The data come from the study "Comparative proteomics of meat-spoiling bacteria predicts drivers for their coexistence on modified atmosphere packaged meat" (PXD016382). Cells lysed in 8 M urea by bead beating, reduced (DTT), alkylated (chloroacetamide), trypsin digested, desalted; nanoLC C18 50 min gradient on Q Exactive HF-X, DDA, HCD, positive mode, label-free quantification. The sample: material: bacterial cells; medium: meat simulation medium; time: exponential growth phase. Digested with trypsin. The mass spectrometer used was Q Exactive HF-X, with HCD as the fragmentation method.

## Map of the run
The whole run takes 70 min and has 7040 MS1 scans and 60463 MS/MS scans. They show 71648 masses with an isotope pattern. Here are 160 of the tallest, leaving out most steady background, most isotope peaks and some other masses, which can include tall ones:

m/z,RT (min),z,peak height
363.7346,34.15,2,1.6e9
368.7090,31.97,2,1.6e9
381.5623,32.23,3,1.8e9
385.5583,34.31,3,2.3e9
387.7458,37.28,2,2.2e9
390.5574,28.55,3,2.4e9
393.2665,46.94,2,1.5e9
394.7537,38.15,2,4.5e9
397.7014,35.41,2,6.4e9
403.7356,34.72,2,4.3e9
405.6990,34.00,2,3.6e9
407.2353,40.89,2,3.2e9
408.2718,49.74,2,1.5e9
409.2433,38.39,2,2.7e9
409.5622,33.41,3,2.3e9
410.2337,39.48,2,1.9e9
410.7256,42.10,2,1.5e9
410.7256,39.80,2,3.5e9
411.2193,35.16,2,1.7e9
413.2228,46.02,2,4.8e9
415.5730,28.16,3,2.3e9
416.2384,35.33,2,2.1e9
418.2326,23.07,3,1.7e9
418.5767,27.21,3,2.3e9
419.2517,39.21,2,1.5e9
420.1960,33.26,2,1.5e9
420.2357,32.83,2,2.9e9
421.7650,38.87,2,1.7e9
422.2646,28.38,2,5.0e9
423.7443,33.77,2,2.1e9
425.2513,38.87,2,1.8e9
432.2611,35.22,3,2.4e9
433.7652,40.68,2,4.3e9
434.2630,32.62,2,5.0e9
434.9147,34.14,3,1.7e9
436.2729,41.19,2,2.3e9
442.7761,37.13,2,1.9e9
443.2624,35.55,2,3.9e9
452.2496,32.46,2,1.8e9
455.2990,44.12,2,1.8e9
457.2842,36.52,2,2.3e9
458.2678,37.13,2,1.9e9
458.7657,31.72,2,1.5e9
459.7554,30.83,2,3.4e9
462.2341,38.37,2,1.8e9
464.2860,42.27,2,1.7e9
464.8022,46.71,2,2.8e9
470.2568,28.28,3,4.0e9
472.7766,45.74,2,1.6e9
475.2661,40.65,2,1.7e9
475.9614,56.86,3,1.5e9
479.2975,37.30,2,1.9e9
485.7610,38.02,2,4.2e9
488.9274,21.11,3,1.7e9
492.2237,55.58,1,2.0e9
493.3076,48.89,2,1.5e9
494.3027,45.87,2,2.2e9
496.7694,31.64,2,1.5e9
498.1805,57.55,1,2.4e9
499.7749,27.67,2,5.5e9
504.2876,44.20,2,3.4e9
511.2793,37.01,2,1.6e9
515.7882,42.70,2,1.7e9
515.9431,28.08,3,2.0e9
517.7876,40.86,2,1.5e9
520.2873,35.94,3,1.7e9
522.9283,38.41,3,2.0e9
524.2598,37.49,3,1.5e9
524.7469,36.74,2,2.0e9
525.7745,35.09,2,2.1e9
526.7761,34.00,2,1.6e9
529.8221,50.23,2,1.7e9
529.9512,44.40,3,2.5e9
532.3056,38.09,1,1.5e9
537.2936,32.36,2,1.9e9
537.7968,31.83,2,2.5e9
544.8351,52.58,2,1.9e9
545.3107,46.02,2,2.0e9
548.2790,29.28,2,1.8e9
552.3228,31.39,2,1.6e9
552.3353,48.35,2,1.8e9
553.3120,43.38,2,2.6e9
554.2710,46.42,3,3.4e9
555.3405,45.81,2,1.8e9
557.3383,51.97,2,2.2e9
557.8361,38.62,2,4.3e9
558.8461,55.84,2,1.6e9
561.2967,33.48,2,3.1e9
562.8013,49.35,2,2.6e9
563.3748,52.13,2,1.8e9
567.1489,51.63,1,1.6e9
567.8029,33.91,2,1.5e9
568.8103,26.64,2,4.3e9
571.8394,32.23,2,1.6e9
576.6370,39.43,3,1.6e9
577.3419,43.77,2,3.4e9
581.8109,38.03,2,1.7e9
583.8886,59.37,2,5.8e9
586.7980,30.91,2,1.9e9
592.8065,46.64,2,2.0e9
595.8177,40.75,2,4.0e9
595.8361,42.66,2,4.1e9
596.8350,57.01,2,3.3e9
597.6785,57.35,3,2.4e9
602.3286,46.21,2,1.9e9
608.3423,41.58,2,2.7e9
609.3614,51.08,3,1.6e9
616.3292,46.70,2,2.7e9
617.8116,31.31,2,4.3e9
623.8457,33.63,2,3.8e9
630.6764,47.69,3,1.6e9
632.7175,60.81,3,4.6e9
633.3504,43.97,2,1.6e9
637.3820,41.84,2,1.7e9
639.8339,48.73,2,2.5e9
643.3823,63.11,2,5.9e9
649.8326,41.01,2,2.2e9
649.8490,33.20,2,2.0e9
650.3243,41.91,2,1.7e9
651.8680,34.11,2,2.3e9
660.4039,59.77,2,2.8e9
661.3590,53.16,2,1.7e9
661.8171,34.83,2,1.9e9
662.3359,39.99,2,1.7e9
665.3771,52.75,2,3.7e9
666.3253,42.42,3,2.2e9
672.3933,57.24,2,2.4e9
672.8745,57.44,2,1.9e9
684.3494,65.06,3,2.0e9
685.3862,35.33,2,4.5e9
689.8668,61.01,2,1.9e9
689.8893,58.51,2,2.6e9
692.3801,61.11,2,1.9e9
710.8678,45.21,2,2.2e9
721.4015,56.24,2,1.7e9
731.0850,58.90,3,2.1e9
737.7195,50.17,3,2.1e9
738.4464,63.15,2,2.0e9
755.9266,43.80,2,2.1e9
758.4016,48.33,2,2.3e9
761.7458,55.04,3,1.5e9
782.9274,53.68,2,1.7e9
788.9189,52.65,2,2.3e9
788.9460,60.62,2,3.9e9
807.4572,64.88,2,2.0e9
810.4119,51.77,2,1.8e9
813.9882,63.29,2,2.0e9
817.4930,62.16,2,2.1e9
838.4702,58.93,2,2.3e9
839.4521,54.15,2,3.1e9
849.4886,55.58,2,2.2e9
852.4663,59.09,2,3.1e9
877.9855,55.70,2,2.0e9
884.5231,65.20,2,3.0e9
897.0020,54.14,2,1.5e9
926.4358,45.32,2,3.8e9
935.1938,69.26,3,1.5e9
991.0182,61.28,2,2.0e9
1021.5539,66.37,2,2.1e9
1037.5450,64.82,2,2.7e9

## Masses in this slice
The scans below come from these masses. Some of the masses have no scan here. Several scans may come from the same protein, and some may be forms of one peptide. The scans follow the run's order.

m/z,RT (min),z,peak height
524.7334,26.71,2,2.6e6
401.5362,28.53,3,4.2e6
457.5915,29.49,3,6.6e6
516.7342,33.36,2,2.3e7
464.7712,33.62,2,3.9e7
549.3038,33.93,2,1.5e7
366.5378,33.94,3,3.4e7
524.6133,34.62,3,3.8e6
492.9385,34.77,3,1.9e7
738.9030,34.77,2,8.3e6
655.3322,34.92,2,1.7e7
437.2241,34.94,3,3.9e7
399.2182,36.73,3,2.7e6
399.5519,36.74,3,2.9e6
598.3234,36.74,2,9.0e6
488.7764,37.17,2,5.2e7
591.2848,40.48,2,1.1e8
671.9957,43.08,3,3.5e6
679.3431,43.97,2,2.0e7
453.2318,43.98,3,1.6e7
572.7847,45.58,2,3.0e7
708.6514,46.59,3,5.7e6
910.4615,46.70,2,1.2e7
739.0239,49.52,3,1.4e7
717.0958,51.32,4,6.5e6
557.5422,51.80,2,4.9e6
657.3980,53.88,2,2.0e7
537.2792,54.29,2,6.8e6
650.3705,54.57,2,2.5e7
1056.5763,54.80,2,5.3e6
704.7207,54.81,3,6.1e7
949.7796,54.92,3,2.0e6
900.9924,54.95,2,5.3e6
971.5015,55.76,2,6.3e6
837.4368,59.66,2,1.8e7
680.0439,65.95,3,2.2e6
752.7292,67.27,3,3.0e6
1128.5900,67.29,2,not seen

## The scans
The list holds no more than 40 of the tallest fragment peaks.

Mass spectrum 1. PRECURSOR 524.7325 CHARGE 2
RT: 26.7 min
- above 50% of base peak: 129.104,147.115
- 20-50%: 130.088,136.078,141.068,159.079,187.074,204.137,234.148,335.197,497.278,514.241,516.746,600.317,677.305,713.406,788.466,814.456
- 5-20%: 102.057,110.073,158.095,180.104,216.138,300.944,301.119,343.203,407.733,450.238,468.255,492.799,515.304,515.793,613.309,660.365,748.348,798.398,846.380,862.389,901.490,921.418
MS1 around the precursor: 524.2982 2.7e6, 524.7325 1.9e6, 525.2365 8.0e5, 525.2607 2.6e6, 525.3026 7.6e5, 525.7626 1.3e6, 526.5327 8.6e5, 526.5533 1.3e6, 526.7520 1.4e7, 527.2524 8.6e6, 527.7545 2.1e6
Peak labels: {"147.115": "y(1)", "514.241": "y(4)", "677.305": "y(5)", "748.348": "y(6)", "862.389": "y(7)", "187.074": "b(2)", "301.119": "b(3)", "129.104": "y(1)-H2O", "130.088": "y(1)-NH3", "450.238": "y(4)-CH4SO", "613.309": "y(5)-CH4SO", "159.079": "a(2)", "102.057": "imm. E", "136.078": "imm. Y"}
Possible peptides: {"GENAYGYM(ox)K": "99%"}
From: Peptide chain release factor 2 (prfB, A0A291BYI4)
Likely interfering peptide: RSINEITSK, 2+, precursor 524.30. Ions: y(2) 234.148, y(3) 335.197, b(5) 600.317, b(6) 713.406, b(7) 814.456, b(8) 901.490

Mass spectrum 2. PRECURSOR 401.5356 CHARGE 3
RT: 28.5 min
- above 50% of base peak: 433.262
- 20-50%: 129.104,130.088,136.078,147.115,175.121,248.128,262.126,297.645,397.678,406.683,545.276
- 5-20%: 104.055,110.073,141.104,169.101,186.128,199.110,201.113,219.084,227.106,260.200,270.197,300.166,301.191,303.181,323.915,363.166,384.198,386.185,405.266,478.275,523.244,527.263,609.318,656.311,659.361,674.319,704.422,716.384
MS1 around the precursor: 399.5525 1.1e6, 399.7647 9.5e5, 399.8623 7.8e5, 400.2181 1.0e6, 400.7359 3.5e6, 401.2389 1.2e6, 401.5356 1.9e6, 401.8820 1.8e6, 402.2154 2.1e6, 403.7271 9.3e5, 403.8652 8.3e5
Peak labels: {"147.115": "y(1)", "260.200": "y(2)", "478.275": "y(4)", "609.318": "y(5)", "386.185": "b(3)", "523.244": "b(4)", "262.126": "b(4)++", "297.645": "b(5)++", "363.166": "b(6)++", "406.683": "b(7)++", "129.104": "y(1)-H2O", "130.088": "y(1)-NH3", "397.678": "b(7)-H2O++", "104.055": "imm. M", "110.073": "imm. H"}
Possible peptides: {"NRDHAMSMLK": "99%"}
From: Peptide chain release factor 2 (prfB, A0A291BYI4)
Likely interfering peptide: RLYPEGSPER, 3+, precursor 401.88. Ions: y(1) 175.121, b(2) 270.197, b(3) 433.262, y(5) 545.276, b(5) 659.361, y(6) 674.319, b(6) 716.384

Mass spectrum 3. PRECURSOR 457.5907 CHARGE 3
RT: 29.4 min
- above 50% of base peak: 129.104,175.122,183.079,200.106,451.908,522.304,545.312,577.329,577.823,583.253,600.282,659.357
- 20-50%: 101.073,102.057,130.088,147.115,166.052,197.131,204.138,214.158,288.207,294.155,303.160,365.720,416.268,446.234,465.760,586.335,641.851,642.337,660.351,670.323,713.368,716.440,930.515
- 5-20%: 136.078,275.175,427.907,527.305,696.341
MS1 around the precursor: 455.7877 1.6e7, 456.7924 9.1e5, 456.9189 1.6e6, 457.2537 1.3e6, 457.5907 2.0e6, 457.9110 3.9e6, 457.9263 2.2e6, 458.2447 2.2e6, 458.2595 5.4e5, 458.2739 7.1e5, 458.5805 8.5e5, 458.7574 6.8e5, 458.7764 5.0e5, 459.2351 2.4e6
Peak labels: {"147.115": "y(1)", "275.175": "y(2)", "365.720": "y(6)++", "930.515": "y(8)", "465.760": "y(8)++", "522.304": "y(9)++", "586.335": "y(10)++", "200.106": "b(2)", "129.104": "y(1)-H2O", "130.088": "y(1)-NH3", "577.329": "y(10)-H2O++", "577.823": "y(10)-NH3++", "641.851": "y(11)-NH3++", "183.079": "b(2)-NH3", "101.073": "imm. Q", "102.057": "imm. E"}
Possible peptides: {"AQQLAEIRGEQK": "99%"}
From: Peptide chain release factor 2 (prfB, A0A291BYI4)

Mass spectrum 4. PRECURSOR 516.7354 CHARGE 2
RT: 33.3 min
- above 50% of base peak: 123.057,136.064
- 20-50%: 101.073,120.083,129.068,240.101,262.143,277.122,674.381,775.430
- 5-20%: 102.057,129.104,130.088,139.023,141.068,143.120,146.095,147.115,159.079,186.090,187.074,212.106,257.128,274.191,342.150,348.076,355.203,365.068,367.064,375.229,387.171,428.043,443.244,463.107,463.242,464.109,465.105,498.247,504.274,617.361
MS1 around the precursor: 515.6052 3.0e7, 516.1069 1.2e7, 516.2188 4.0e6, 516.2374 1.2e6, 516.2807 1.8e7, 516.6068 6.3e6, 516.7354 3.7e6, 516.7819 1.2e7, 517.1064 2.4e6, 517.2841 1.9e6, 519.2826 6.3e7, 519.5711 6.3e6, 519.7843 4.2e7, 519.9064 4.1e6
Against scan 1, this peptide measures about 15.99 Da lighter. Recurring here: scan 1's b(2) and y(1). Shifted by that mass: that scan's y(4) to 498.247.
Peak labels: {"147.115": "y(1)", "498.247": "y(4)", "187.074": "b(2)", "130.088": "y(1)-NH3", "159.079": "a(2)"}
Possible peptides: {"GENAYGYMK": "90%"}
From: Peptide chain release factor 2 (prfB, A0A291BYI4)

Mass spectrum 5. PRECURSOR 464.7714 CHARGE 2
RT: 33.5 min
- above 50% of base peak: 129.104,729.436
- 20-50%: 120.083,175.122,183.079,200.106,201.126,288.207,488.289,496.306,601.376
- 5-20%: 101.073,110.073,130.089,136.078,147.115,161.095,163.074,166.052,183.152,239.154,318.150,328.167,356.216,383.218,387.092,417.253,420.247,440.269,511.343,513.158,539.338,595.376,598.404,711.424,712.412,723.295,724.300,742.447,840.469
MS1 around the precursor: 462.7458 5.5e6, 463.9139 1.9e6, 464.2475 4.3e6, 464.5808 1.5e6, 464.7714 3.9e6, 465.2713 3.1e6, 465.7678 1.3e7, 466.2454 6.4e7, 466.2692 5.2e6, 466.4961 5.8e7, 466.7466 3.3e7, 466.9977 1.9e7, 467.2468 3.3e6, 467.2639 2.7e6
Peak labels: {"175.122": "y(1)", "288.207": "y(2)", "417.253": "y(3)", "488.289": "y(4)", "601.376": "y(5)", "729.436": "y(6)", "200.106": "b(2)", "328.167": "b(3)", "711.424": "y(6)-H2O", "712.412": "y(6)-NH3", "356.216": "y(6)-H2O++", "840.469": "y(7)-NH3", "420.247": "y(7)-H2O++", "183.079": "b(2)-NH3", "101.073": "imm. Q"}
Possible peptides: {"AQQLAEIR": "99%"}
From: Peptide chain release factor 2 (prfB, A0A291BYI4)
Likely interfering peptide: TSFVIAHR, 2+, precursor 465.77. Ions: y(3) 383.218, y(4) 496.306, y(5) 595.376, y(6) 742.447

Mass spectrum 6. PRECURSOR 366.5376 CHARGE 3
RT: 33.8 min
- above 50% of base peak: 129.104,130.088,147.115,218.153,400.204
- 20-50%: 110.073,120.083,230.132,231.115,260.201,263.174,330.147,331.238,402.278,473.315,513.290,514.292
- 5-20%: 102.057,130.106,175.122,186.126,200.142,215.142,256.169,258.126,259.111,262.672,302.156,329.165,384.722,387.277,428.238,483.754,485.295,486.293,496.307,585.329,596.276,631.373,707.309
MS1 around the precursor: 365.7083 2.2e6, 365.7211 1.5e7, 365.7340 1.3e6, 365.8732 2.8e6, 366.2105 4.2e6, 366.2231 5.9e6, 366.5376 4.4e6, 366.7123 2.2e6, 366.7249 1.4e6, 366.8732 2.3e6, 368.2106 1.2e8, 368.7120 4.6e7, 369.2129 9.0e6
Peak labels: {"147.115": "y(1)", "260.201": "y(2)", "631.373": "y(5)", "384.722": "y(6)++", "428.238": "y(7)++", "596.276": "b(5)", "129.104": "y(1)-H2O", "130.088": "y(1)-NH3", "483.754": "y(8)-H2O++", "215.142": "a(2)", "102.057": "imm. E", "110.073": "imm. H", "130.106": "y(1)-H2O M+1"}
Possible peptides: {"LESHELEIK": "99%"}
From: Phosphoglucomutase (CNY62_01030, A0A1D2L4F6)

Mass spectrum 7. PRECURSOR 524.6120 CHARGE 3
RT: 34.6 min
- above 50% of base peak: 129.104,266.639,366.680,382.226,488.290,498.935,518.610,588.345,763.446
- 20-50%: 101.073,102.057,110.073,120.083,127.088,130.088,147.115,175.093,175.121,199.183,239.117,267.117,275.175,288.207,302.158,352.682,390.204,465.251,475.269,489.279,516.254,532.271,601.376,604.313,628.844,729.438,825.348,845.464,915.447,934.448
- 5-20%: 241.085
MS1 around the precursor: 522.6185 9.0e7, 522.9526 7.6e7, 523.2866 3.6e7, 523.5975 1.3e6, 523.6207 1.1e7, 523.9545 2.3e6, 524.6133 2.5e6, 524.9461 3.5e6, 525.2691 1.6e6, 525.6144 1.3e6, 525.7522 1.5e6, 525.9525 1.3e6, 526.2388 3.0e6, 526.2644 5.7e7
Compared with scan 5, this peptide measures about 643.29 Da heavier. The peaks in common include scan 5's y(1), y(2), y(4), y(5) and y(6).
Peak labels: {"175.121": "y(1)", "288.207": "y(2)", "488.290": "y(4)", "601.376": "y(5)", "729.438": "y(6)", "241.085": "b(2)-NH3", "101.073": "a(1)", "518.610": "p-H2O+++", "102.057": "imm. E"}
Possible peptides: {"QEEEKAQQLAEIR": "90%"}
From: Peptide chain release factor 2 (prfB, A0A291BYI4)

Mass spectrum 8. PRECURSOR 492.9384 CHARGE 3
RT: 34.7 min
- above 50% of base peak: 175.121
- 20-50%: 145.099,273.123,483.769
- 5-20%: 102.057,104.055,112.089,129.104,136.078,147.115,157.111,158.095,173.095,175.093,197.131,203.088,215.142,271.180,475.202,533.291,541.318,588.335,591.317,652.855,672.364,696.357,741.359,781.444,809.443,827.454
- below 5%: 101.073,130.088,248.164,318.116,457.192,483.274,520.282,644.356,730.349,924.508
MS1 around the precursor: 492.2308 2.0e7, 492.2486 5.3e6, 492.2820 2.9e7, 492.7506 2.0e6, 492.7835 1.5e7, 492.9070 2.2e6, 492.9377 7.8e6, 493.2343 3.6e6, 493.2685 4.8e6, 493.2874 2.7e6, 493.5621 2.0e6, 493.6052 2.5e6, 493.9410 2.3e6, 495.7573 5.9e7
Peak labels: {"147.115": "y(1)", "520.282": "y(4)", "588.335": "y(10)++", "652.855": "y(11)++", "173.095": "b(2)", "129.104": "y(1)-H2O", "130.088": "y(1)-NH3", "145.099": "a(2)", "101.073": "imm. Q", "102.057": "imm. E", "104.055": "imm. M"}
Possible peptides: {"TAEASQQKLEMIK": "85%", "RIPSSMTIANGTTK": "10%"}
Another sequence also explains some of the peaks.
From: Phosphoglucomutase (CNY62_01030, A0A1D2L4F6)
Likely interfering peptide: RGVGYYLR, 2+, precursor 492.28. Ions: y(1) 175.121, b(5) 533.291, b(6) 696.357, b(7) 809.443, y(7) 827.454

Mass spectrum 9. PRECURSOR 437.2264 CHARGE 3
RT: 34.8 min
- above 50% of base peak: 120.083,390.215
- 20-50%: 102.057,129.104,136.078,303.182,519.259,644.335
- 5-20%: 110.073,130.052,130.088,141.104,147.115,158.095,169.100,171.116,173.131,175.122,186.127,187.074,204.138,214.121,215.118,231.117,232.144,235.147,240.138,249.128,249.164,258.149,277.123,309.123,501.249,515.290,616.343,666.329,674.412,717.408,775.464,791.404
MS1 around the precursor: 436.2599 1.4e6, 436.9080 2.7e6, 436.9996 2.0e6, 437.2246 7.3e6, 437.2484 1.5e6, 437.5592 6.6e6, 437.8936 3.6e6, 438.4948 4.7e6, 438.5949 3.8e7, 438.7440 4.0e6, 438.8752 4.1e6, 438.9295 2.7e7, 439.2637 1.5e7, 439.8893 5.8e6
Peak labels: {"175.122": "y(1)", "232.144": "y(2)", "303.182": "y(3)", "390.215": "y(4)", "519.259": "y(5)", "666.329": "y(6)", "258.149": "b(2)", "515.290": "b(5)", "644.335": "b(6)", "791.404": "b(7)", "158.095": "y(1)-NH3", "215.118": "y(2)-NH3", "501.249": "y(5)-H2O", "240.138": "b(2)-H2O", "616.343": "a(6)", "171.116": "int. LG", "187.074": "int. GE", "249.128": "int. EF-CO", "277.123": "int. EF", "102.057": "imm. E", "120.083": "imm. F"}
Possible peptides: {"KESLGEFESAGR": "99%"}
From: GatB/YqeY domain-containing protein (yqeY, A0A1D2LUX2)

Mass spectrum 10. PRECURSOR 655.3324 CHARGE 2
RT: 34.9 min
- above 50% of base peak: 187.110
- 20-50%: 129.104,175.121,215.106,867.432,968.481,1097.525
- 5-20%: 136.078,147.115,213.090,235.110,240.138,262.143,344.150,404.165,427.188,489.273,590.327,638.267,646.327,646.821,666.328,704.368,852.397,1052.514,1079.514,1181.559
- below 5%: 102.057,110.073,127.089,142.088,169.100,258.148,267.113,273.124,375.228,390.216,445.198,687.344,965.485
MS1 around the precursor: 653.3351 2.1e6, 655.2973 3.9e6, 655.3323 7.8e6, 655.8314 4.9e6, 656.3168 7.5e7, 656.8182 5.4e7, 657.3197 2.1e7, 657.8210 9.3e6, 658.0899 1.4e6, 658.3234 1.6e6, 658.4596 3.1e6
Same neutral mass as scan 9, at another charge and at about the same time. The peaks in common include that scan's b(2), y(1), y(4) and y(6).
Peak labels: {"175.121": "y(1)", "390.216": "y(4)", "666.328": "y(6)", "852.397": "y(8)", "965.485": "y(9)", "1052.514": "y(10)", "1181.559": "y(11)", "258.148": "b(2)", "240.138": "b(2)-H2O", "646.327": "p-H2O++", "646.821": "p-NH3++", "102.057": "imm. E"}
Possible peptides: {"KESLGEFESAGR": "99%"}
From: GatB/YqeY domain-containing protein (yqeY, A0A1D2LUX2)

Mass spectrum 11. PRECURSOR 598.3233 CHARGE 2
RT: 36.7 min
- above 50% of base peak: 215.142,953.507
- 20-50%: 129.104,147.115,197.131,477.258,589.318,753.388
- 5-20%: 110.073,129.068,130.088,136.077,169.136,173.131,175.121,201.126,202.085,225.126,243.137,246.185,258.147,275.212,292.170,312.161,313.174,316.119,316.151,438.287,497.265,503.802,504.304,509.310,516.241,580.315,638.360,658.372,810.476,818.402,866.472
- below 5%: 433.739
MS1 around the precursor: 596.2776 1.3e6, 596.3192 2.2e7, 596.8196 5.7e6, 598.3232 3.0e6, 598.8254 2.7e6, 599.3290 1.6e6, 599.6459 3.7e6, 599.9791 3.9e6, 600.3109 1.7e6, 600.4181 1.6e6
Peak labels: {"147.115": "y(1)", "275.212": "y(2)", "509.310": "y(4)", "638.360": "y(5)", "753.388": "y(6)", "866.472": "y(7)", "433.739": "y(7)++", "953.507": "y(8)", "477.258": "y(8)++", "243.137": "b(2)", "129.104": "y(1)-H2O", "130.088": "y(1)-NH3", "225.126": "b(2)-H2O", "312.161": "b(3)-H2O", "215.142": "a(2)", "589.318": "p-H2O++", "173.131": "int. IS-CO", "201.126": "int. IS", "292.170": "int. YK", "316.119": "int. DEA", "136.077": "imm. Y"}
Possible peptides: {"EISLDEAYKK": "99%"}
From: Threonine/serine exporter-like N-terminal domain-containing protein (BTBSAS_10229, A0A2X0PWQ6)

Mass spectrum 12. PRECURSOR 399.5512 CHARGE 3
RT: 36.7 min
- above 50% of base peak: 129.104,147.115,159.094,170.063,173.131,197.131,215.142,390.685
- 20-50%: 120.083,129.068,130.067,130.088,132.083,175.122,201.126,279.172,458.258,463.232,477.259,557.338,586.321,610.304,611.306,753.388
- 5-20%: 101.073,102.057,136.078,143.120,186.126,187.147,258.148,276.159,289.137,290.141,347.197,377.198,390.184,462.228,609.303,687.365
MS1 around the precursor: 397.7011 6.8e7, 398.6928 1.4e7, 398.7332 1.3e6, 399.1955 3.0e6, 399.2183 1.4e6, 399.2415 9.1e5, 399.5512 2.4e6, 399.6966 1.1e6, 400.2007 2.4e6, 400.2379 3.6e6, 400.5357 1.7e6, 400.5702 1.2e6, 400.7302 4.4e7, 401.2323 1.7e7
Peak labels: {"147.115": "y(1)", "753.388": "y(6)", "377.198": "y(6)++", "477.259": "y(8)++", "130.088": "y(1)-NH3", "102.057": "a(1)", "215.142": "a(2)", "136.078": "imm. Y"}
Possible peptides: {"EISLDEAYKK selected as M+1": "35%"}
From: Threonine/serine exporter-like N-terminal domain-containing protein (BTBSAS_10229, A0A2X0PWQ6), if the peptide is right

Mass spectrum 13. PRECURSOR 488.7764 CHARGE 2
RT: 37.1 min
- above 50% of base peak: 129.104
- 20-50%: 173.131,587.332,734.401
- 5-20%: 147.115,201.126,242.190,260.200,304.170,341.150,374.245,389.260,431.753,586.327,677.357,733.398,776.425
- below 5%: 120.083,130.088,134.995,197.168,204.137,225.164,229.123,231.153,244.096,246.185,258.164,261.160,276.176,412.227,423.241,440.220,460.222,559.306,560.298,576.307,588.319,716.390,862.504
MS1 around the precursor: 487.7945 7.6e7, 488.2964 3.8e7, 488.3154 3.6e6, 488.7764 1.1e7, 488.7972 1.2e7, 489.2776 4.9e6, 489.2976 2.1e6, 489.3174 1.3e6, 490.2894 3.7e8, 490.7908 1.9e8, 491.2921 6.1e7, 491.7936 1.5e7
Peak labels: {"147.115": "y(1)", "204.137": "y(2)", "261.160": "y(3)", "374.245": "y(4)", "576.307": "y(6)", "677.357": "y(7)", "776.425": "y(8)", "201.126": "b(2)", "716.390": "b(7)", "129.104": "y(1)-H2O", "130.088": "y(1)-NH3", "173.131": "a(2)"}
Possible peptides: {"SIVTSDLGGK": "99%"}
From: Phosphoglucomutase (CNY62_01030, A0A1D2L4F6)

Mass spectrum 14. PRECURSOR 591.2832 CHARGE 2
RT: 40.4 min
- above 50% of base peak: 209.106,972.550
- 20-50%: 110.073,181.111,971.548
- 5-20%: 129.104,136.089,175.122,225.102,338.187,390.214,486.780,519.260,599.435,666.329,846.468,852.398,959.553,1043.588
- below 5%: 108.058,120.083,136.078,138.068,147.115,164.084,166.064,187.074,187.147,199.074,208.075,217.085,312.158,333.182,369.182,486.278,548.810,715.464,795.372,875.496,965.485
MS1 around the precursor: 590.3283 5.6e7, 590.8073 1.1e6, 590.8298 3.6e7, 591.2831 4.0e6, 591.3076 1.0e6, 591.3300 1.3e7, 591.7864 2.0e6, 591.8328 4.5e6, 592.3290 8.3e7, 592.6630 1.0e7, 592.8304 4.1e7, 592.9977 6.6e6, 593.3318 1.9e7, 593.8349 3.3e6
Against scan 10, this peptide measures about 128.10 Da lighter. Shared peaks include scan 10's y(1), y(4), y(6), y(8) and y(9).
Peak labels: {"175.122": "y(1)", "390.214": "y(4)", "519.260": "y(5)", "666.329": "y(6)", "795.372": "y(7)", "852.398": "y(8)", "965.485": "y(9)", "217.085": "b(2)", "199.074": "b(2)-H2O", "312.158": "b(3)-H2O", "369.182": "b(4)-H2O", "120.083": "imm. F"}
Possible peptides: {"ESLGEFESAGR": "90%"}
From: GatB/YqeY domain-containing protein (yqeY, A0A1D2LUX2)

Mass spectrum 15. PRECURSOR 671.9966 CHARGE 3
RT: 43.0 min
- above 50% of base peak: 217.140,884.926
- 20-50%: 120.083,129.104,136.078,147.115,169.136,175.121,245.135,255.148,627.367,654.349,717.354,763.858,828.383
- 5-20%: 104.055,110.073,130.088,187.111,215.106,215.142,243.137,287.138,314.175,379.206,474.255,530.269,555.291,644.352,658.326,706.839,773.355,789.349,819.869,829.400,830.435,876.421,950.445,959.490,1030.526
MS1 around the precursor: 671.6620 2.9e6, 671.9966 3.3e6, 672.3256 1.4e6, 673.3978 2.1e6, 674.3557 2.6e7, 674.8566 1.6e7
Peak labels: {"147.115": "y(1)", "379.206": "y(3)", "706.839": "y(12)++", "763.858": "y(13)++", "828.383": "y(14)++", "884.926": "y(15)++", "950.445": "y(16)++", "245.135": "b(2)", "658.326": "b(6)", "129.104": "y(1)-H2O", "130.088": "y(1)-NH3", "819.869": "y(14)-NH3++", "217.140": "a(2)", "215.142": "int. LE-CO", "243.137": "int. LE", "104.055": "imm. M", "136.078": "imm. Y"}
Possible peptides: {"IMLENGAENYRVEDTMK selected as M+1": "99%"}
From: Threonine/serine exporter-like N-terminal domain-containing protein (BTBSAS_10229, A0A2X0PWQ6)

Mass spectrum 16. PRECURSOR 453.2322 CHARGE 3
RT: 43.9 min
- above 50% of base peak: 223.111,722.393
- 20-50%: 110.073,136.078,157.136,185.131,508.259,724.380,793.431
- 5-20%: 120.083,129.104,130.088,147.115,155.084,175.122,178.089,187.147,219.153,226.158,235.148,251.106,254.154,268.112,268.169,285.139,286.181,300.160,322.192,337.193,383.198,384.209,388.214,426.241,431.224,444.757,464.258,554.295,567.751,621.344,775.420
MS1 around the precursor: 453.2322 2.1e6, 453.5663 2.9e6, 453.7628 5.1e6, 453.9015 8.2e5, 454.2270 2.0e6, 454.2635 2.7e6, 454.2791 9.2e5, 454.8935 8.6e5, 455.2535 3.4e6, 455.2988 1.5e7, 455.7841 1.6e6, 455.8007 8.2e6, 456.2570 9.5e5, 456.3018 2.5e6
Peak labels: {"147.115": "y(1)", "464.258": "y(4)", "724.380": "y(6)", "431.224": "y(7)++", "554.295": "y(9)++", "251.106": "b(2)", "129.104": "y(1)-H2O", "130.088": "y(1)-NH3", "223.111": "a(2)", "384.209": "int. VFH", "110.073": "imm. H", "120.083": "imm. F", "136.078": "imm. Y"}
Possible peptides: {"SYVFHPYSMVK": "99%"}
From: Peptide chain release factor 2 (prfB, A0A291BYI4)

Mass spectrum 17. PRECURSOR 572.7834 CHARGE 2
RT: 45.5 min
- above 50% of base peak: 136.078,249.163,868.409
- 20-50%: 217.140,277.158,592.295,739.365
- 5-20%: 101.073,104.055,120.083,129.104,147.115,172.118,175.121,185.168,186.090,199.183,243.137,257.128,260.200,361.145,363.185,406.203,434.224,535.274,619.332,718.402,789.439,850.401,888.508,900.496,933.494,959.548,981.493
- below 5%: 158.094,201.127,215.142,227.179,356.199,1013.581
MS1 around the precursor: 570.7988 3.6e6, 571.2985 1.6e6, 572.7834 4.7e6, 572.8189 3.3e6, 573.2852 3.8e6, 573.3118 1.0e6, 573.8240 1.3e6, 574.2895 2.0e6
Peak labels: {"175.121": "y(1)", "363.185": "y(3)", "434.224": "y(4)", "535.274": "y(5)", "592.295": "y(6)", "739.365": "y(7)", "868.409": "y(8)", "981.493": "y(9)", "277.158": "b(2)", "406.203": "b(3)", "158.094": "y(1)-NH3", "850.401": "y(8)-H2O", "249.163": "a(2)", "215.142": "int. IE-CO", "243.137": "int. IE", "104.055": "imm. M", "120.083": "imm. F", "136.078": "imm. Y"}
Possible peptides: {"YIEFGTAGMR": "99%"}
From: Phosphoglucomutase (CNY62_01030, A0A1D2L4F6)

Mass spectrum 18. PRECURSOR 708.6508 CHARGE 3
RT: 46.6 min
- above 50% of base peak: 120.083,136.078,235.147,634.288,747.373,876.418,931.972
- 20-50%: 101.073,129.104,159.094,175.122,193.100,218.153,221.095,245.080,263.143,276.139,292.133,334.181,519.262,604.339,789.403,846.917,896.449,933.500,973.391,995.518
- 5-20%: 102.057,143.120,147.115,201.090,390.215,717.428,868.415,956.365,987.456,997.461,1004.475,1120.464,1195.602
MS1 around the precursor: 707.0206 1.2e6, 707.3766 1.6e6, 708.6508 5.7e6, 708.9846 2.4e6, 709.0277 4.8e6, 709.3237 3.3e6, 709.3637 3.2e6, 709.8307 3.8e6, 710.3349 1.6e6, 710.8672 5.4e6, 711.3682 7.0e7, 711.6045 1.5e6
Peak labels: {"175.122": "y(1)", "390.215": "y(3)", "519.262": "y(4)", "634.288": "y(5)", "747.373": "y(6)", "876.418": "y(7)", "1004.475": "y(8)", "292.133": "b(2)", "973.391": "b(7)", "1120.464": "b(8)", "987.456": "y(8)-NH3", "956.365": "b(7)-NH3", "101.073": "a(1)", "245.080": "int. DE", "276.139": "int. FQ", "102.057": "imm. E", "120.083": "imm. F", "136.078": "imm. Y", "159.094": "imm. W"}
Possible peptides: {"QYHNWDEFQELDETNR": "99%"}
From: Phosphoglucomutase (CNY62_01030, A0A1D2L4F6)

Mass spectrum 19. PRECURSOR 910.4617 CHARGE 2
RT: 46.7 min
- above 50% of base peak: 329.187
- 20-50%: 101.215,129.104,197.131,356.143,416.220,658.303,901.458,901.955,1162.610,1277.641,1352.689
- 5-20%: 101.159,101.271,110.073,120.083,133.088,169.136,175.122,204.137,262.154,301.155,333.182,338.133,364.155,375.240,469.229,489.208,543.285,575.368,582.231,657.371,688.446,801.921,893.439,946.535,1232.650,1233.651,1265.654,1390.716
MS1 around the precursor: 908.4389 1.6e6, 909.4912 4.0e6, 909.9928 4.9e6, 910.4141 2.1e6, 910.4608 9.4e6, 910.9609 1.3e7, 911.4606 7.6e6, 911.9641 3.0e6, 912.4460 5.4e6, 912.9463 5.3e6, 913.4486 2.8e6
Peak labels: {"175.122": "y(1)", "262.154": "y(2)", "375.240": "y(3)", "688.446": "y(6)", "946.535": "y(8)", "1162.610": "y(10)", "1277.641": "y(11)", "1390.716": "y(12)", "301.155": "b(3)", "543.285": "b(5)", "901.458": "p-H2O++", "901.955": "p-NH3++"}
Possible peptides: {"KGDELDSEEELTVLSR": "99%"}
From: GatB/YqeY domain-containing protein (yqeY, A0A1D2LUX2)
Likely interfering peptide: MSHISTGGGASLEFIEGK, 2+, precursor 910.96. Ions: y(2) 204.137, y(3) 333.182, b(3) 356.143, b(4) 469.229, y(13) 1265.654, y(14) 1352.689

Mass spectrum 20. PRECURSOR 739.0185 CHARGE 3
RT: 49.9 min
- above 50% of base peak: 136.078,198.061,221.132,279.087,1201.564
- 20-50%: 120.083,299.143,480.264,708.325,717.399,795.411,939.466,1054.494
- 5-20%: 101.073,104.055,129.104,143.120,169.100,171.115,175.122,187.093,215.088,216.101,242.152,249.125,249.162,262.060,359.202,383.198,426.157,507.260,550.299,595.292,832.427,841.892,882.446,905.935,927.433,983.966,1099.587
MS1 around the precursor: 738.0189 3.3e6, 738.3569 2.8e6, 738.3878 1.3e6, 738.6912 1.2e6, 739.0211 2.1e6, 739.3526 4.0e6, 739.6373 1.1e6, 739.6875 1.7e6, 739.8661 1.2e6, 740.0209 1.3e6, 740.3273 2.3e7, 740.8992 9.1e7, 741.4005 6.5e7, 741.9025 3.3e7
Peak labels: {"927.433": "y(8)", "983.966": "y(18)++", "249.125": "b(2)", "221.132": "a(2)", "104.055": "imm. M", "120.083": "imm. F", "136.078": "imm. Y"}
Possible peptides: {"TFN(deam)GIMITASHNPSDYNGFK": "35%", "TFNGIMITASHN(deam)PSDYNGFK": "10%", "TFNGIMITASHNPSDYN(deam)GFK": "10%"}
From: Phosphoglucomutase (CNY62_01030, A0A1D2L4F6), if the peptide is right

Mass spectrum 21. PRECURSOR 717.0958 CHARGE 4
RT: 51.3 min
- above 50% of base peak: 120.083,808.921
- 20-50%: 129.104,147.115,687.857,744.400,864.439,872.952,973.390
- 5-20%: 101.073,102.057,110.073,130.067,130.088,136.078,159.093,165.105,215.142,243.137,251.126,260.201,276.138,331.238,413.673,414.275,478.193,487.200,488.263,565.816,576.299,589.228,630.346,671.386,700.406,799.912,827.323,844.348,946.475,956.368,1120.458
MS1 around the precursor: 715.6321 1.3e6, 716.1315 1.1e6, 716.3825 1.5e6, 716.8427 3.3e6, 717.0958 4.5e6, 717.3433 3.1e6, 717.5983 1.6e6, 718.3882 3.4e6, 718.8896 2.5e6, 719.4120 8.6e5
Peak labels: {"147.115": "y(1)", "260.201": "y(2)", "331.238": "y(3)", "565.816": "y(10)++", "630.346": "y(11)++", "687.857": "y(12)++", "744.400": "y(13)++", "808.921": "y(14)++", "872.952": "y(15)++", "844.348": "b(6)", "973.390": "b(7)", "487.200": "b(7)++", "1120.458": "b(8)", "129.104": "y(1)-H2O", "130.088": "y(1)-NH3", "799.912": "y(14)-H2O++", "864.439": "y(15)-NH3++", "827.323": "b(6)-NH3", "413.673": "b(6)-H2O++", "956.368": "b(7)-NH3", "478.193": "b(7)-H2O++", "101.073": "a(1)", "215.142": "int. EL-CO", "243.137": "int. EL", "276.138": "int. FQ", "102.057": "imm. E", "110.073": "imm. H", "120.083": "imm. F", "136.078": "imm. Y", "159.093": "imm. W"}
Possible peptides: {"QYHNWDEFQELDETNRAELDAIK selected as M+1": "99%"}
From: Phosphoglucomutase (CNY62_01030, A0A1D2L4F6)

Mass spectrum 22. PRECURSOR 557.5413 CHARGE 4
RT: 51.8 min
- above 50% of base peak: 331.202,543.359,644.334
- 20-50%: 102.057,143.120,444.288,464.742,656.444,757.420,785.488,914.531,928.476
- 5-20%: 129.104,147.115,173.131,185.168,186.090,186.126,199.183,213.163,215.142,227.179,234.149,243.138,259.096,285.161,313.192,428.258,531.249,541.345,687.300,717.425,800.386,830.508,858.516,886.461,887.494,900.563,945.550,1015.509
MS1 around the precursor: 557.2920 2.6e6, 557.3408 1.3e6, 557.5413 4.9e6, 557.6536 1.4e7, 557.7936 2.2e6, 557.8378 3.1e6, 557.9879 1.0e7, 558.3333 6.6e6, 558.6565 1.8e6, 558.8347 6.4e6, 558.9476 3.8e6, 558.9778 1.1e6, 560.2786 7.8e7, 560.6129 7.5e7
Peak labels: {"147.115": "y(1)", "928.476": "y(7)", "464.742": "y(7)++", "687.300": "b(6)", "800.386": "b(7)", "129.104": "y(1)-H2O"}
Possible peptides: {"VHFMDGLANLTVPQYQQHK selected as M+1": "55%"}
From: Hydroxyethylthiazole kinase (thiM, A0A2X0QLP2), if the peptide is right

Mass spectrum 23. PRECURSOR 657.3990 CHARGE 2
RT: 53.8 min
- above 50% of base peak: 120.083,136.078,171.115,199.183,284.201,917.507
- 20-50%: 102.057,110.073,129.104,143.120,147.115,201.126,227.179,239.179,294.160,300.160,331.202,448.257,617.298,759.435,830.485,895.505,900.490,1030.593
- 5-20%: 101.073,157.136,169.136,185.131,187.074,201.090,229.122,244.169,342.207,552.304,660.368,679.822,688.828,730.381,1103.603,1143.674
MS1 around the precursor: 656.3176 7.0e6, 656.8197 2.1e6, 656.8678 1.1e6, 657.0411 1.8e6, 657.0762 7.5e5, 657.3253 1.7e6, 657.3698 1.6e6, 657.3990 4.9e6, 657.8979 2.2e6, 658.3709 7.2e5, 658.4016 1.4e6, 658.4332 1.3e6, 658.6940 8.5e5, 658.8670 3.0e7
Peak labels: {"147.115": "y(1)", "244.169": "y(2)", "331.202": "y(3)", "660.368": "y(6)", "759.435": "y(7)", "917.507": "y(9)", "1030.593": "y(10)", "1143.674": "y(11)", "171.115": "b(2)", "284.201": "b(3)", "129.104": "y(1)-H2O", "143.120": "a(2)", "300.160": "int. AVE", "102.057": "imm. E"}
Possible peptides: {"VALLSAVETVSPK": "99%"}
From: Phosphotransacetylase (BTBSAS_100103, A0A291BVQ7)

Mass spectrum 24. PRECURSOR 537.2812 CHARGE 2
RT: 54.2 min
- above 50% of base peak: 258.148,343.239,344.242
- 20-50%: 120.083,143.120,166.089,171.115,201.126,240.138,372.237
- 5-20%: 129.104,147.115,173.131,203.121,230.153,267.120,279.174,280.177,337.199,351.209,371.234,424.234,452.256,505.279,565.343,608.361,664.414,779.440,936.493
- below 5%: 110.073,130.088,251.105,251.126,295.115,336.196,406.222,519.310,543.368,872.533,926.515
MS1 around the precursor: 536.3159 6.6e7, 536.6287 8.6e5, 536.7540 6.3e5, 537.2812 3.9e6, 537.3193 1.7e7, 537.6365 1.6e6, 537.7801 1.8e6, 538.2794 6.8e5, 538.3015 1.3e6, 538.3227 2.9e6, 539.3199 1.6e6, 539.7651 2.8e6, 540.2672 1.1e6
Peak labels: {"147.115": "y(1)", "351.209": "y(3)", "452.256": "y(4)", "565.343": "y(5)", "664.414": "y(6)", "779.440": "y(7)", "926.515": "y(8)", "295.115": "b(2)", "129.104": "y(1)-H2O", "130.088": "y(1)-NH3", "267.120": "a(2)", "505.279": "p-CH4SO++", "120.083": "imm. F"}
Possible peptides: {"M(ox)FDVLTGFK": "99%"}
From: Phosphoglucomutase (CNY62_01030, A0A1D2L4F6)

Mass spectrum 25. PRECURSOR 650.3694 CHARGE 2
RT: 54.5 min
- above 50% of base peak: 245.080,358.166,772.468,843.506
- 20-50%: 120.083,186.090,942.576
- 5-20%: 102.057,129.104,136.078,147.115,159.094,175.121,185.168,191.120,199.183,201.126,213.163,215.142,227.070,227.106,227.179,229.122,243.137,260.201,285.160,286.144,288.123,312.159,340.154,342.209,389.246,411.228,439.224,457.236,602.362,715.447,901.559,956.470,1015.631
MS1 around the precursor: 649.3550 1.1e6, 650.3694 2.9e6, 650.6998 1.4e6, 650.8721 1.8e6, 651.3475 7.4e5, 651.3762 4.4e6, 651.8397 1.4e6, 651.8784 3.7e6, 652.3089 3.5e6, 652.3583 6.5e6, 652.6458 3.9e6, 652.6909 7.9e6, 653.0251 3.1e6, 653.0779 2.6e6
Peak labels: {"147.115": "y(1)", "260.201": "y(2)", "389.246": "y(3)", "602.362": "y(5)", "715.447": "y(6)", "772.468": "y(7)", "843.506": "y(8)", "942.576": "y(9)", "245.080": "b(2)", "358.166": "b(3)", "457.236": "b(4)", "129.104": "y(1)-H2O", "227.070": "b(2)-H2O", "340.154": "b(3)-H2O", "439.224": "b(4)-H2O", "102.057": "a(1)", "185.168": "int. LV-CO", "201.126": "int. DL-CO", "213.163": "int. LV", "215.142": "int. EL-CO", "229.122": "int. DL", "243.137": "int. EL", "285.160": "int. GLN", "342.209": "int. VEL"}
Possible peptides: {"EDLVAGLNVELK": "99%"}
From: GatB/YqeY domain-containing protein (yqeY, A0A1D2LUX2)

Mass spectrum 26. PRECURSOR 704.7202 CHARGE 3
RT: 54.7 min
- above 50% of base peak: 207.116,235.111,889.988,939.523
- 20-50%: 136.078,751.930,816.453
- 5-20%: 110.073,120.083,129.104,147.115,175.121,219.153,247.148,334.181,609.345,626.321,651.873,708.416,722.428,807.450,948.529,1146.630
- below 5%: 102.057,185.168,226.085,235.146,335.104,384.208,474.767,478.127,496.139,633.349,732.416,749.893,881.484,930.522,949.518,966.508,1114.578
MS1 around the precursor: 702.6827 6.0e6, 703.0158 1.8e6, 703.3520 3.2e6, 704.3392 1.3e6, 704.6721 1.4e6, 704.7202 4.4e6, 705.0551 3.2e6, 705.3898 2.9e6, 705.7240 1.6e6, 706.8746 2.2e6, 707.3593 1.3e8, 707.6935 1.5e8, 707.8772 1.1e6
Peak labels: {"175.121": "y(1)", "609.345": "y(5)", "722.428": "y(6)", "948.529": "y(8)", "474.767": "y(8)++", "1146.630": "y(10)", "651.873": "y(11)++", "708.416": "y(12)++", "751.930": "y(13)++", "816.453": "y(14)++", "889.988": "y(15)++", "939.523": "y(16)++", "235.111": "b(2)", "334.181": "b(3)", "930.522": "y(8)-H2O", "807.450": "y(14)-H2O++", "207.116": "a(2)", "219.153": "int. VF-CO", "247.148": "int. VF", "102.057": "imm. E", "120.083": "imm. F", "136.078": "imm. Y"}
Possible peptides: {"AYVFESLRPTPELSYAIR": "99%"}
From: Phosphoglucomutase (CNY62_01030, A0A1D2L4F6)

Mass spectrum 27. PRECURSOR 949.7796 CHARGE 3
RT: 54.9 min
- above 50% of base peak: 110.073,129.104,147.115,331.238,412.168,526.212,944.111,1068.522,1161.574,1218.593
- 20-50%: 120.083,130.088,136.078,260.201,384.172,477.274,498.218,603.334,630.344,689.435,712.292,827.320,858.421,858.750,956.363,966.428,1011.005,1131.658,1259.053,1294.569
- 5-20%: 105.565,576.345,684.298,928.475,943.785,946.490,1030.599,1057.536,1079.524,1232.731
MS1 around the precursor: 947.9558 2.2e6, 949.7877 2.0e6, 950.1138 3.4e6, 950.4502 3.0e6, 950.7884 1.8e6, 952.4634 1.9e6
Peak labels: {"147.115": "y(1)", "260.201": "y(2)", "331.238": "y(3)", "630.344": "y(11)++", "946.490": "y(16)++", "1011.005": "y(17)++", "1068.522": "y(18)++", "1161.574": "y(19)++", "1218.593": "y(20)++", "412.168": "b(3)", "526.212": "b(4)", "712.292": "b(5)", "827.320": "b(6)", "956.363": "b(7)", "1259.053": "b(20)++", "1294.569": "b(21)++", "129.104": "y(1)-H2O", "130.088": "y(1)-NH3", "384.172": "a(3)", "498.218": "a(4)", "684.298": "a(5)", "943.785": "p-H2O+++", "944.111": "p-NH3+++", "110.073": "imm. H", "120.083": "imm. F", "136.078": "imm. Y"}
Possible peptides: {"(pyro)-QYHNWDEFQELDETNRAELDAIK": "90%"}
From: Phosphoglucomutase (CNY62_01030, A0A1D2L4F6)

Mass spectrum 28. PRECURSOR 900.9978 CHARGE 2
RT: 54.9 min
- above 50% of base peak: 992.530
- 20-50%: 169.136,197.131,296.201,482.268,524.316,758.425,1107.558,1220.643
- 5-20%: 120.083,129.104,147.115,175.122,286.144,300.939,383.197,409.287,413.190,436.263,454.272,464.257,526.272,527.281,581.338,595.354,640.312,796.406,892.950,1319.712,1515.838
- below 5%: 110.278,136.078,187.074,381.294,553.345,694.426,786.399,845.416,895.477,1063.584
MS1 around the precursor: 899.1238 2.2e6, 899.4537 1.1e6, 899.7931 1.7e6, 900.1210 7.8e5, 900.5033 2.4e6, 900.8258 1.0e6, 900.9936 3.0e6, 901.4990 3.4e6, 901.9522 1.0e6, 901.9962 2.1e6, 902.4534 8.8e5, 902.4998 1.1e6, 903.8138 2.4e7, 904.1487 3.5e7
Peak labels: {"175.122": "y(1)", "640.312": "y(6)", "796.406": "y(8)", "895.477": "y(9)", "992.530": "y(10)", "1107.558": "y(11)", "1220.643": "y(12)", "1319.712": "y(13)", "1515.838": "y(15)", "758.425": "y(15)++", "187.074": "b(2)", "286.144": "b(3)", "383.197": "b(4)", "482.268": "b(5)", "581.338": "b(6)", "694.426": "b(7)", "464.257": "b(5)-H2O", "454.272": "a(5)", "553.345": "a(6)", "169.136": "int. VP-CO", "197.131": "int. VP", "296.201": "int. VPV", "409.287": "int. PVVL", "524.316": "int. PVVLD", "136.078": "imm. Y"}
Possible peptides: {"ADVPVVLDPVGVGASSYR": "90%"}
From: Hydroxyethylthiazole kinase (thiM, A0A2X0QLP2)

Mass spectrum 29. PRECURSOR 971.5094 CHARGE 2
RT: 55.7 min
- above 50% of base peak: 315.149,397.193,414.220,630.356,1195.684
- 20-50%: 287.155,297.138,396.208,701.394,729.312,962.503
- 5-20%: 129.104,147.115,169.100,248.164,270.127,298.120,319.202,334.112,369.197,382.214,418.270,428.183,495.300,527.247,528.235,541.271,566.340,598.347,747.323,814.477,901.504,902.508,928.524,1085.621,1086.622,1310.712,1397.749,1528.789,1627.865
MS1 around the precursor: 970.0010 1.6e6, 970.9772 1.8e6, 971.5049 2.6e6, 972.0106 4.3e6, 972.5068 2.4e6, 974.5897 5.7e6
Peak labels: {"147.115": "y(1)", "248.164": "y(2)", "319.202": "y(3)", "418.270": "y(4)", "630.356": "y(6)", "701.394": "y(7)", "814.477": "y(8)", "928.524": "y(9)", "1195.684": "y(12)", "598.347": "y(12)++", "1310.712": "y(13)", "1397.749": "y(14)", "1528.789": "y(15)", "1627.865": "y(16)", "315.149": "b(2)", "414.220": "b(3)", "747.323": "b(6)", "129.104": "y(1)-H2O", "297.138": "b(2)-H2O", "298.120": "b(2)-NH3", "396.208": "b(3)-H2O", "397.193": "b(3)-NH3", "527.247": "b(4)-H2O", "528.235": "b(4)-NH3", "729.312": "b(6)-H2O", "287.155": "a(2)", "962.503": "p-H2O++", "169.100": "int. AP", "334.112": "int. MSD", "382.214": "int. PGLN", "495.300": "int. PGLNI", "566.340": "int. PGLNIA"}
Possible peptides: {"QWVMSDPGLNIAPDVATK": "99%"}
From: Phosphotransacetylase (BTBSAS_100103, A0A291BVQ7)

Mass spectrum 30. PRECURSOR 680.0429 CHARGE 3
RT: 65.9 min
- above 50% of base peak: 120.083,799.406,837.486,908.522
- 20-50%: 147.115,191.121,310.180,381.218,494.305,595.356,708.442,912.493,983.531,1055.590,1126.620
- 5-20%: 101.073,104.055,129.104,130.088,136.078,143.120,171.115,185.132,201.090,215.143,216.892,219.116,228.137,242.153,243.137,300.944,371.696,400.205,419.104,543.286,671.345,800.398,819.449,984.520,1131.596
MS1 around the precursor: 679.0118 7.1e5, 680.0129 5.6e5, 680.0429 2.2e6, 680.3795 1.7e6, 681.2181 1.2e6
Peak labels: {"147.115": "y(1)", "310.180": "y(2)", "381.218": "y(3)", "494.305": "y(4)", "595.356": "y(5)", "708.442": "y(6)", "837.486": "y(7)", "908.522": "y(8)", "1055.590": "y(9)", "1126.620": "y(10)", "543.286": "b(5)", "671.345": "b(6)", "371.696": "b(7)++", "799.406": "b(8)", "400.205": "b(8)++", "912.493": "b(9)", "983.531": "b(10)", "129.104": "y(1)-H2O", "130.088": "y(1)-NH3", "143.120": "int. GL-CO", "171.115": "int. GL", "185.132": "int. AL", "191.121": "int. AF-CO", "201.090": "int. AE", "215.143": "int. LT", "219.116": "int. AF", "242.153": "int. LQ", "243.137": "int. EL", "101.073": "imm. Q", "120.083": "imm. F", "136.078": "imm. Y"}
Possible peptides: {"DKDALQAGLAFAELTLAYK": "99%"}
From: Phosphoglucomutase (CNY62_01030, A0A1D2L4F6)

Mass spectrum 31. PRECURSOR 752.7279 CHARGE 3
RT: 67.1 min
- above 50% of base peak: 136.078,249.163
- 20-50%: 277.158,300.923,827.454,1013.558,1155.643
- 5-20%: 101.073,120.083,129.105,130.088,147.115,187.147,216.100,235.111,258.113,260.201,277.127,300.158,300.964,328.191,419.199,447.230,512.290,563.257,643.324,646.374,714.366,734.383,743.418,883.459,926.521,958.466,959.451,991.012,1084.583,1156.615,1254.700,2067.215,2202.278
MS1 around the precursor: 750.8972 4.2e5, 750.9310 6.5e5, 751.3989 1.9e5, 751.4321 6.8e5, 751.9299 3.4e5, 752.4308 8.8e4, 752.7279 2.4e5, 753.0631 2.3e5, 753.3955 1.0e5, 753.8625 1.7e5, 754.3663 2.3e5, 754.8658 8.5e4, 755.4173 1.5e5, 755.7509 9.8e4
Peak labels: {"147.115": "y(1)", "260.201": "y(2)", "512.290": "y(4)", "643.324": "y(5)", "714.366": "y(6)", "827.454": "y(7)", "926.521": "y(8)", "1013.558": "y(9)", "1084.583": "y(10)", "1155.643": "y(11)", "1254.700": "y(12)", "277.158": "b(2)", "129.105": "y(1)-H2O", "130.088": "y(1)-NH3", "249.163": "a(2)", "216.100": "int. SQ", "235.111": "int. AY", "258.113": "int. QE", "101.073": "imm. Q", "120.083": "imm. F", "136.078": "imm. Y"}
Possible peptides: {"YLSQEFAYVAASVLAMHDIK": "99%"}
From: Phosphoglucomutase (CNY62_01030, A0A1D2L4F6)

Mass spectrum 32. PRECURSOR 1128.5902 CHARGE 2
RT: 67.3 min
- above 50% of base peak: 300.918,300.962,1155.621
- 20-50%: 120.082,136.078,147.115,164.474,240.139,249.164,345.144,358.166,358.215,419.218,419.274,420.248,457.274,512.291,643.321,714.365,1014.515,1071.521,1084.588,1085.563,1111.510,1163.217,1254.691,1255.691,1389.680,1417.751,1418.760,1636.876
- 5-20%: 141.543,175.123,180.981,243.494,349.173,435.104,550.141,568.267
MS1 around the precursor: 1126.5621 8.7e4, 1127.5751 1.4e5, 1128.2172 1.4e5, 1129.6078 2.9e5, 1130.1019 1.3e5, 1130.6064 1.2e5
The same neutral mass as scan 31, at another charge and at about the same time. Shared peaks include that scan's y(1), y(4), y(5), y(6), y(10), y(11) and y(12).
Peak labels: {"147.115": "y(1)", "512.291": "y(4)", "643.321": "y(5)", "714.365": "y(6)", "1084.588": "y(10)", "1155.621": "y(11)", "1254.691": "y(12)", "1417.751": "y(13)", "249.164": "a(2)", "345.144": "int. SQE", "120.082": "imm. F", "136.078": "imm. Y", "1255.691": "y(12) M+1", "1418.760": "y(13) M+1"}
Possible peptides: {"YLSQEFAYVAASVLAMHDIK": "90%"}
From: Phosphoglucomutase (CNY62_01030, A0A1D2L4F6)

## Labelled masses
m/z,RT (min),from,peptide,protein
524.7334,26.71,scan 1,GENAYGYM(ox)K,prfB
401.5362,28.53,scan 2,NRDHAMSMLK,prfB
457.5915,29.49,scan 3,AQQLAEIRGEQK,prfB
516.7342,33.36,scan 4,GENAYGYMK,prfB
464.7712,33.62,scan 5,AQQLAEIR,prfB
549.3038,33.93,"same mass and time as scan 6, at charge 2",LESHELEIK,Phosphoglucomutase (A0A1D2L4F6)
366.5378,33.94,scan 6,LESHELEIK,Phosphoglucomutase (A0A1D2L4F6)
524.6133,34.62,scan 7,QEEEKAQQLAEIR,prfB
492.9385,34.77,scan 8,TAEASQQKLEMIK,Phosphoglucomutase (A0A1D2L4F6)
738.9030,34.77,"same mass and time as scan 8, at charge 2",TAEASQQKLEMIK,Phosphoglucomutase (A0A1D2L4F6)
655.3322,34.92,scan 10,KESLGEFESAGR,yqeY
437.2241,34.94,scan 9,KESLGEFESAGR,yqeY
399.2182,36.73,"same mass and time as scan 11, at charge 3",EISLDEAYKK,Threonine/serine exporter-like N-terminal domain-containing protein (A0A2X0PWQ6)
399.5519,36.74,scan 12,EISLDEAYKK selected as M+1 (only a guess),"Threonine/serine exporter-like N-terminal domain-containing protein (A0A2X0PWQ6), if the peptide is right"
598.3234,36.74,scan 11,EISLDEAYKK,Threonine/serine exporter-like N-terminal domain-containing protein (A0A2X0PWQ6)
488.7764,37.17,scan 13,SIVTSDLGGK,Phosphoglucomutase (A0A1D2L4F6)
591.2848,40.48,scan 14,ESLGEFESAGR,yqeY
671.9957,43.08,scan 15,IMLENGAENYRVEDTMK selected as M+1,Threonine/serine exporter-like N-terminal domain-containing protein (A0A2X0PWQ6)
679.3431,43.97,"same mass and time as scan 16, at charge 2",SYVFHPYSMVK,prfB
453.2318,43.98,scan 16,SYVFHPYSMVK,prfB
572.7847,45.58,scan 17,YIEFGTAGMR,Phosphoglucomutase (A0A1D2L4F6)
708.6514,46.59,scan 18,QYHNWDEFQELDETNR,Phosphoglucomutase (A0A1D2L4F6)
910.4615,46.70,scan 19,KGDELDSEEELTVLSR,yqeY
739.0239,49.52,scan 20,TFN(deam)GIMITASHNPSDYNGFK (only a guess),"Phosphoglucomutase (A0A1D2L4F6), if the peptide is right"
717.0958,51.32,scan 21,QYHNWDEFQELDETNRAELDAIK selected as M+1,Phosphoglucomutase (A0A1D2L4F6)
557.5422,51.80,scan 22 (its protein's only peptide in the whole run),VHFMDGLANLTVPQYQQHK selected as M+1 (uncertain),"thiM, if the peptide is right (rests on one peptide)"
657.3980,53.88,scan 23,VALLSAVETVSPK,Phosphotransacetylase (A0A291BVQ7)
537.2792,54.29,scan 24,M(ox)FDVLTGFK,Phosphoglucomutase (A0A1D2L4F6)
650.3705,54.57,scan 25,EDLVAGLNVELK,yqeY
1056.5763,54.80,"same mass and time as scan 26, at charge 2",AYVFESLRPTPELSYAIR,Phosphoglucomutase (A0A1D2L4F6)
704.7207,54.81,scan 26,AYVFESLRPTPELSYAIR,Phosphoglucomutase (A0A1D2L4F6)
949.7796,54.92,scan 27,(pyro)-QYHNWDEFQELDETNRAELDAIK,Phosphoglucomutase (A0A1D2L4F6)
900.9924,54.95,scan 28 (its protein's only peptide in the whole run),ADVPVVLDPVGVGASSYR,thiM (rests on one peptide)
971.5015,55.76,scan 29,QWVMSDPGLNIAPDVATK,Phosphotransacetylase (A0A291BVQ7)
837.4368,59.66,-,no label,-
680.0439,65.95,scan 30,DKDALQAGLAFAELTLAYK,Phosphoglucomutase (A0A1D2L4F6)
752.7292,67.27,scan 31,YLSQEFAYVAASVLAMHDIK,Phosphoglucomutase (A0A1D2L4F6)
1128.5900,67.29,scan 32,YLSQEFAYVAASVLAMHDIK,Phosphoglucomutase (A0A1D2L4F6)

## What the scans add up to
- Scans 1, 2, 3, 4, 5, 7 and 16: 6 peptides of Peptide chain release factor 2 (prfB, A0A291BYI4). These scans cover residues 177-185, 275-284, 291-307 and 317-327 of its 360 residues.
- Scans 6, 8, 13, 17, 18, 21, 24, 26, 27, 30, 31 and 32: 10 peptides of Phosphoglucomutase (CNY62_01030, A0A1D2L4F6). These scans cover residues 6-28, 41-50, 96-133, 180-188, 358-367, 376-384, 419-437 and 556-568 of its 576 residues. Scan 20 may belong here too.
- Scans 9, 10, 14, 19 and 25: 4 peptides of GatB/YqeY domain-containing protein (yqeY, A0A1D2LUX2). These scans cover residues 40-55 and 61-84 of its 147 residues.
- Scans 11 and 15: 2 peptides of Threonine/serine exporter-like N-terminal domain-containing protein (BTBSAS_10229, A0A2X0PWQ6). These scans cover residues 18-34 and 94-103 of its 251 residues. Scan 12 may belong here too.
- Scans 23 and 29: 2 peptides of Phosphotransacetylase (BTBSAS_100103, A0A291BVQ7). These scans cover residues 119-136 and 157-169 of its 282 residues.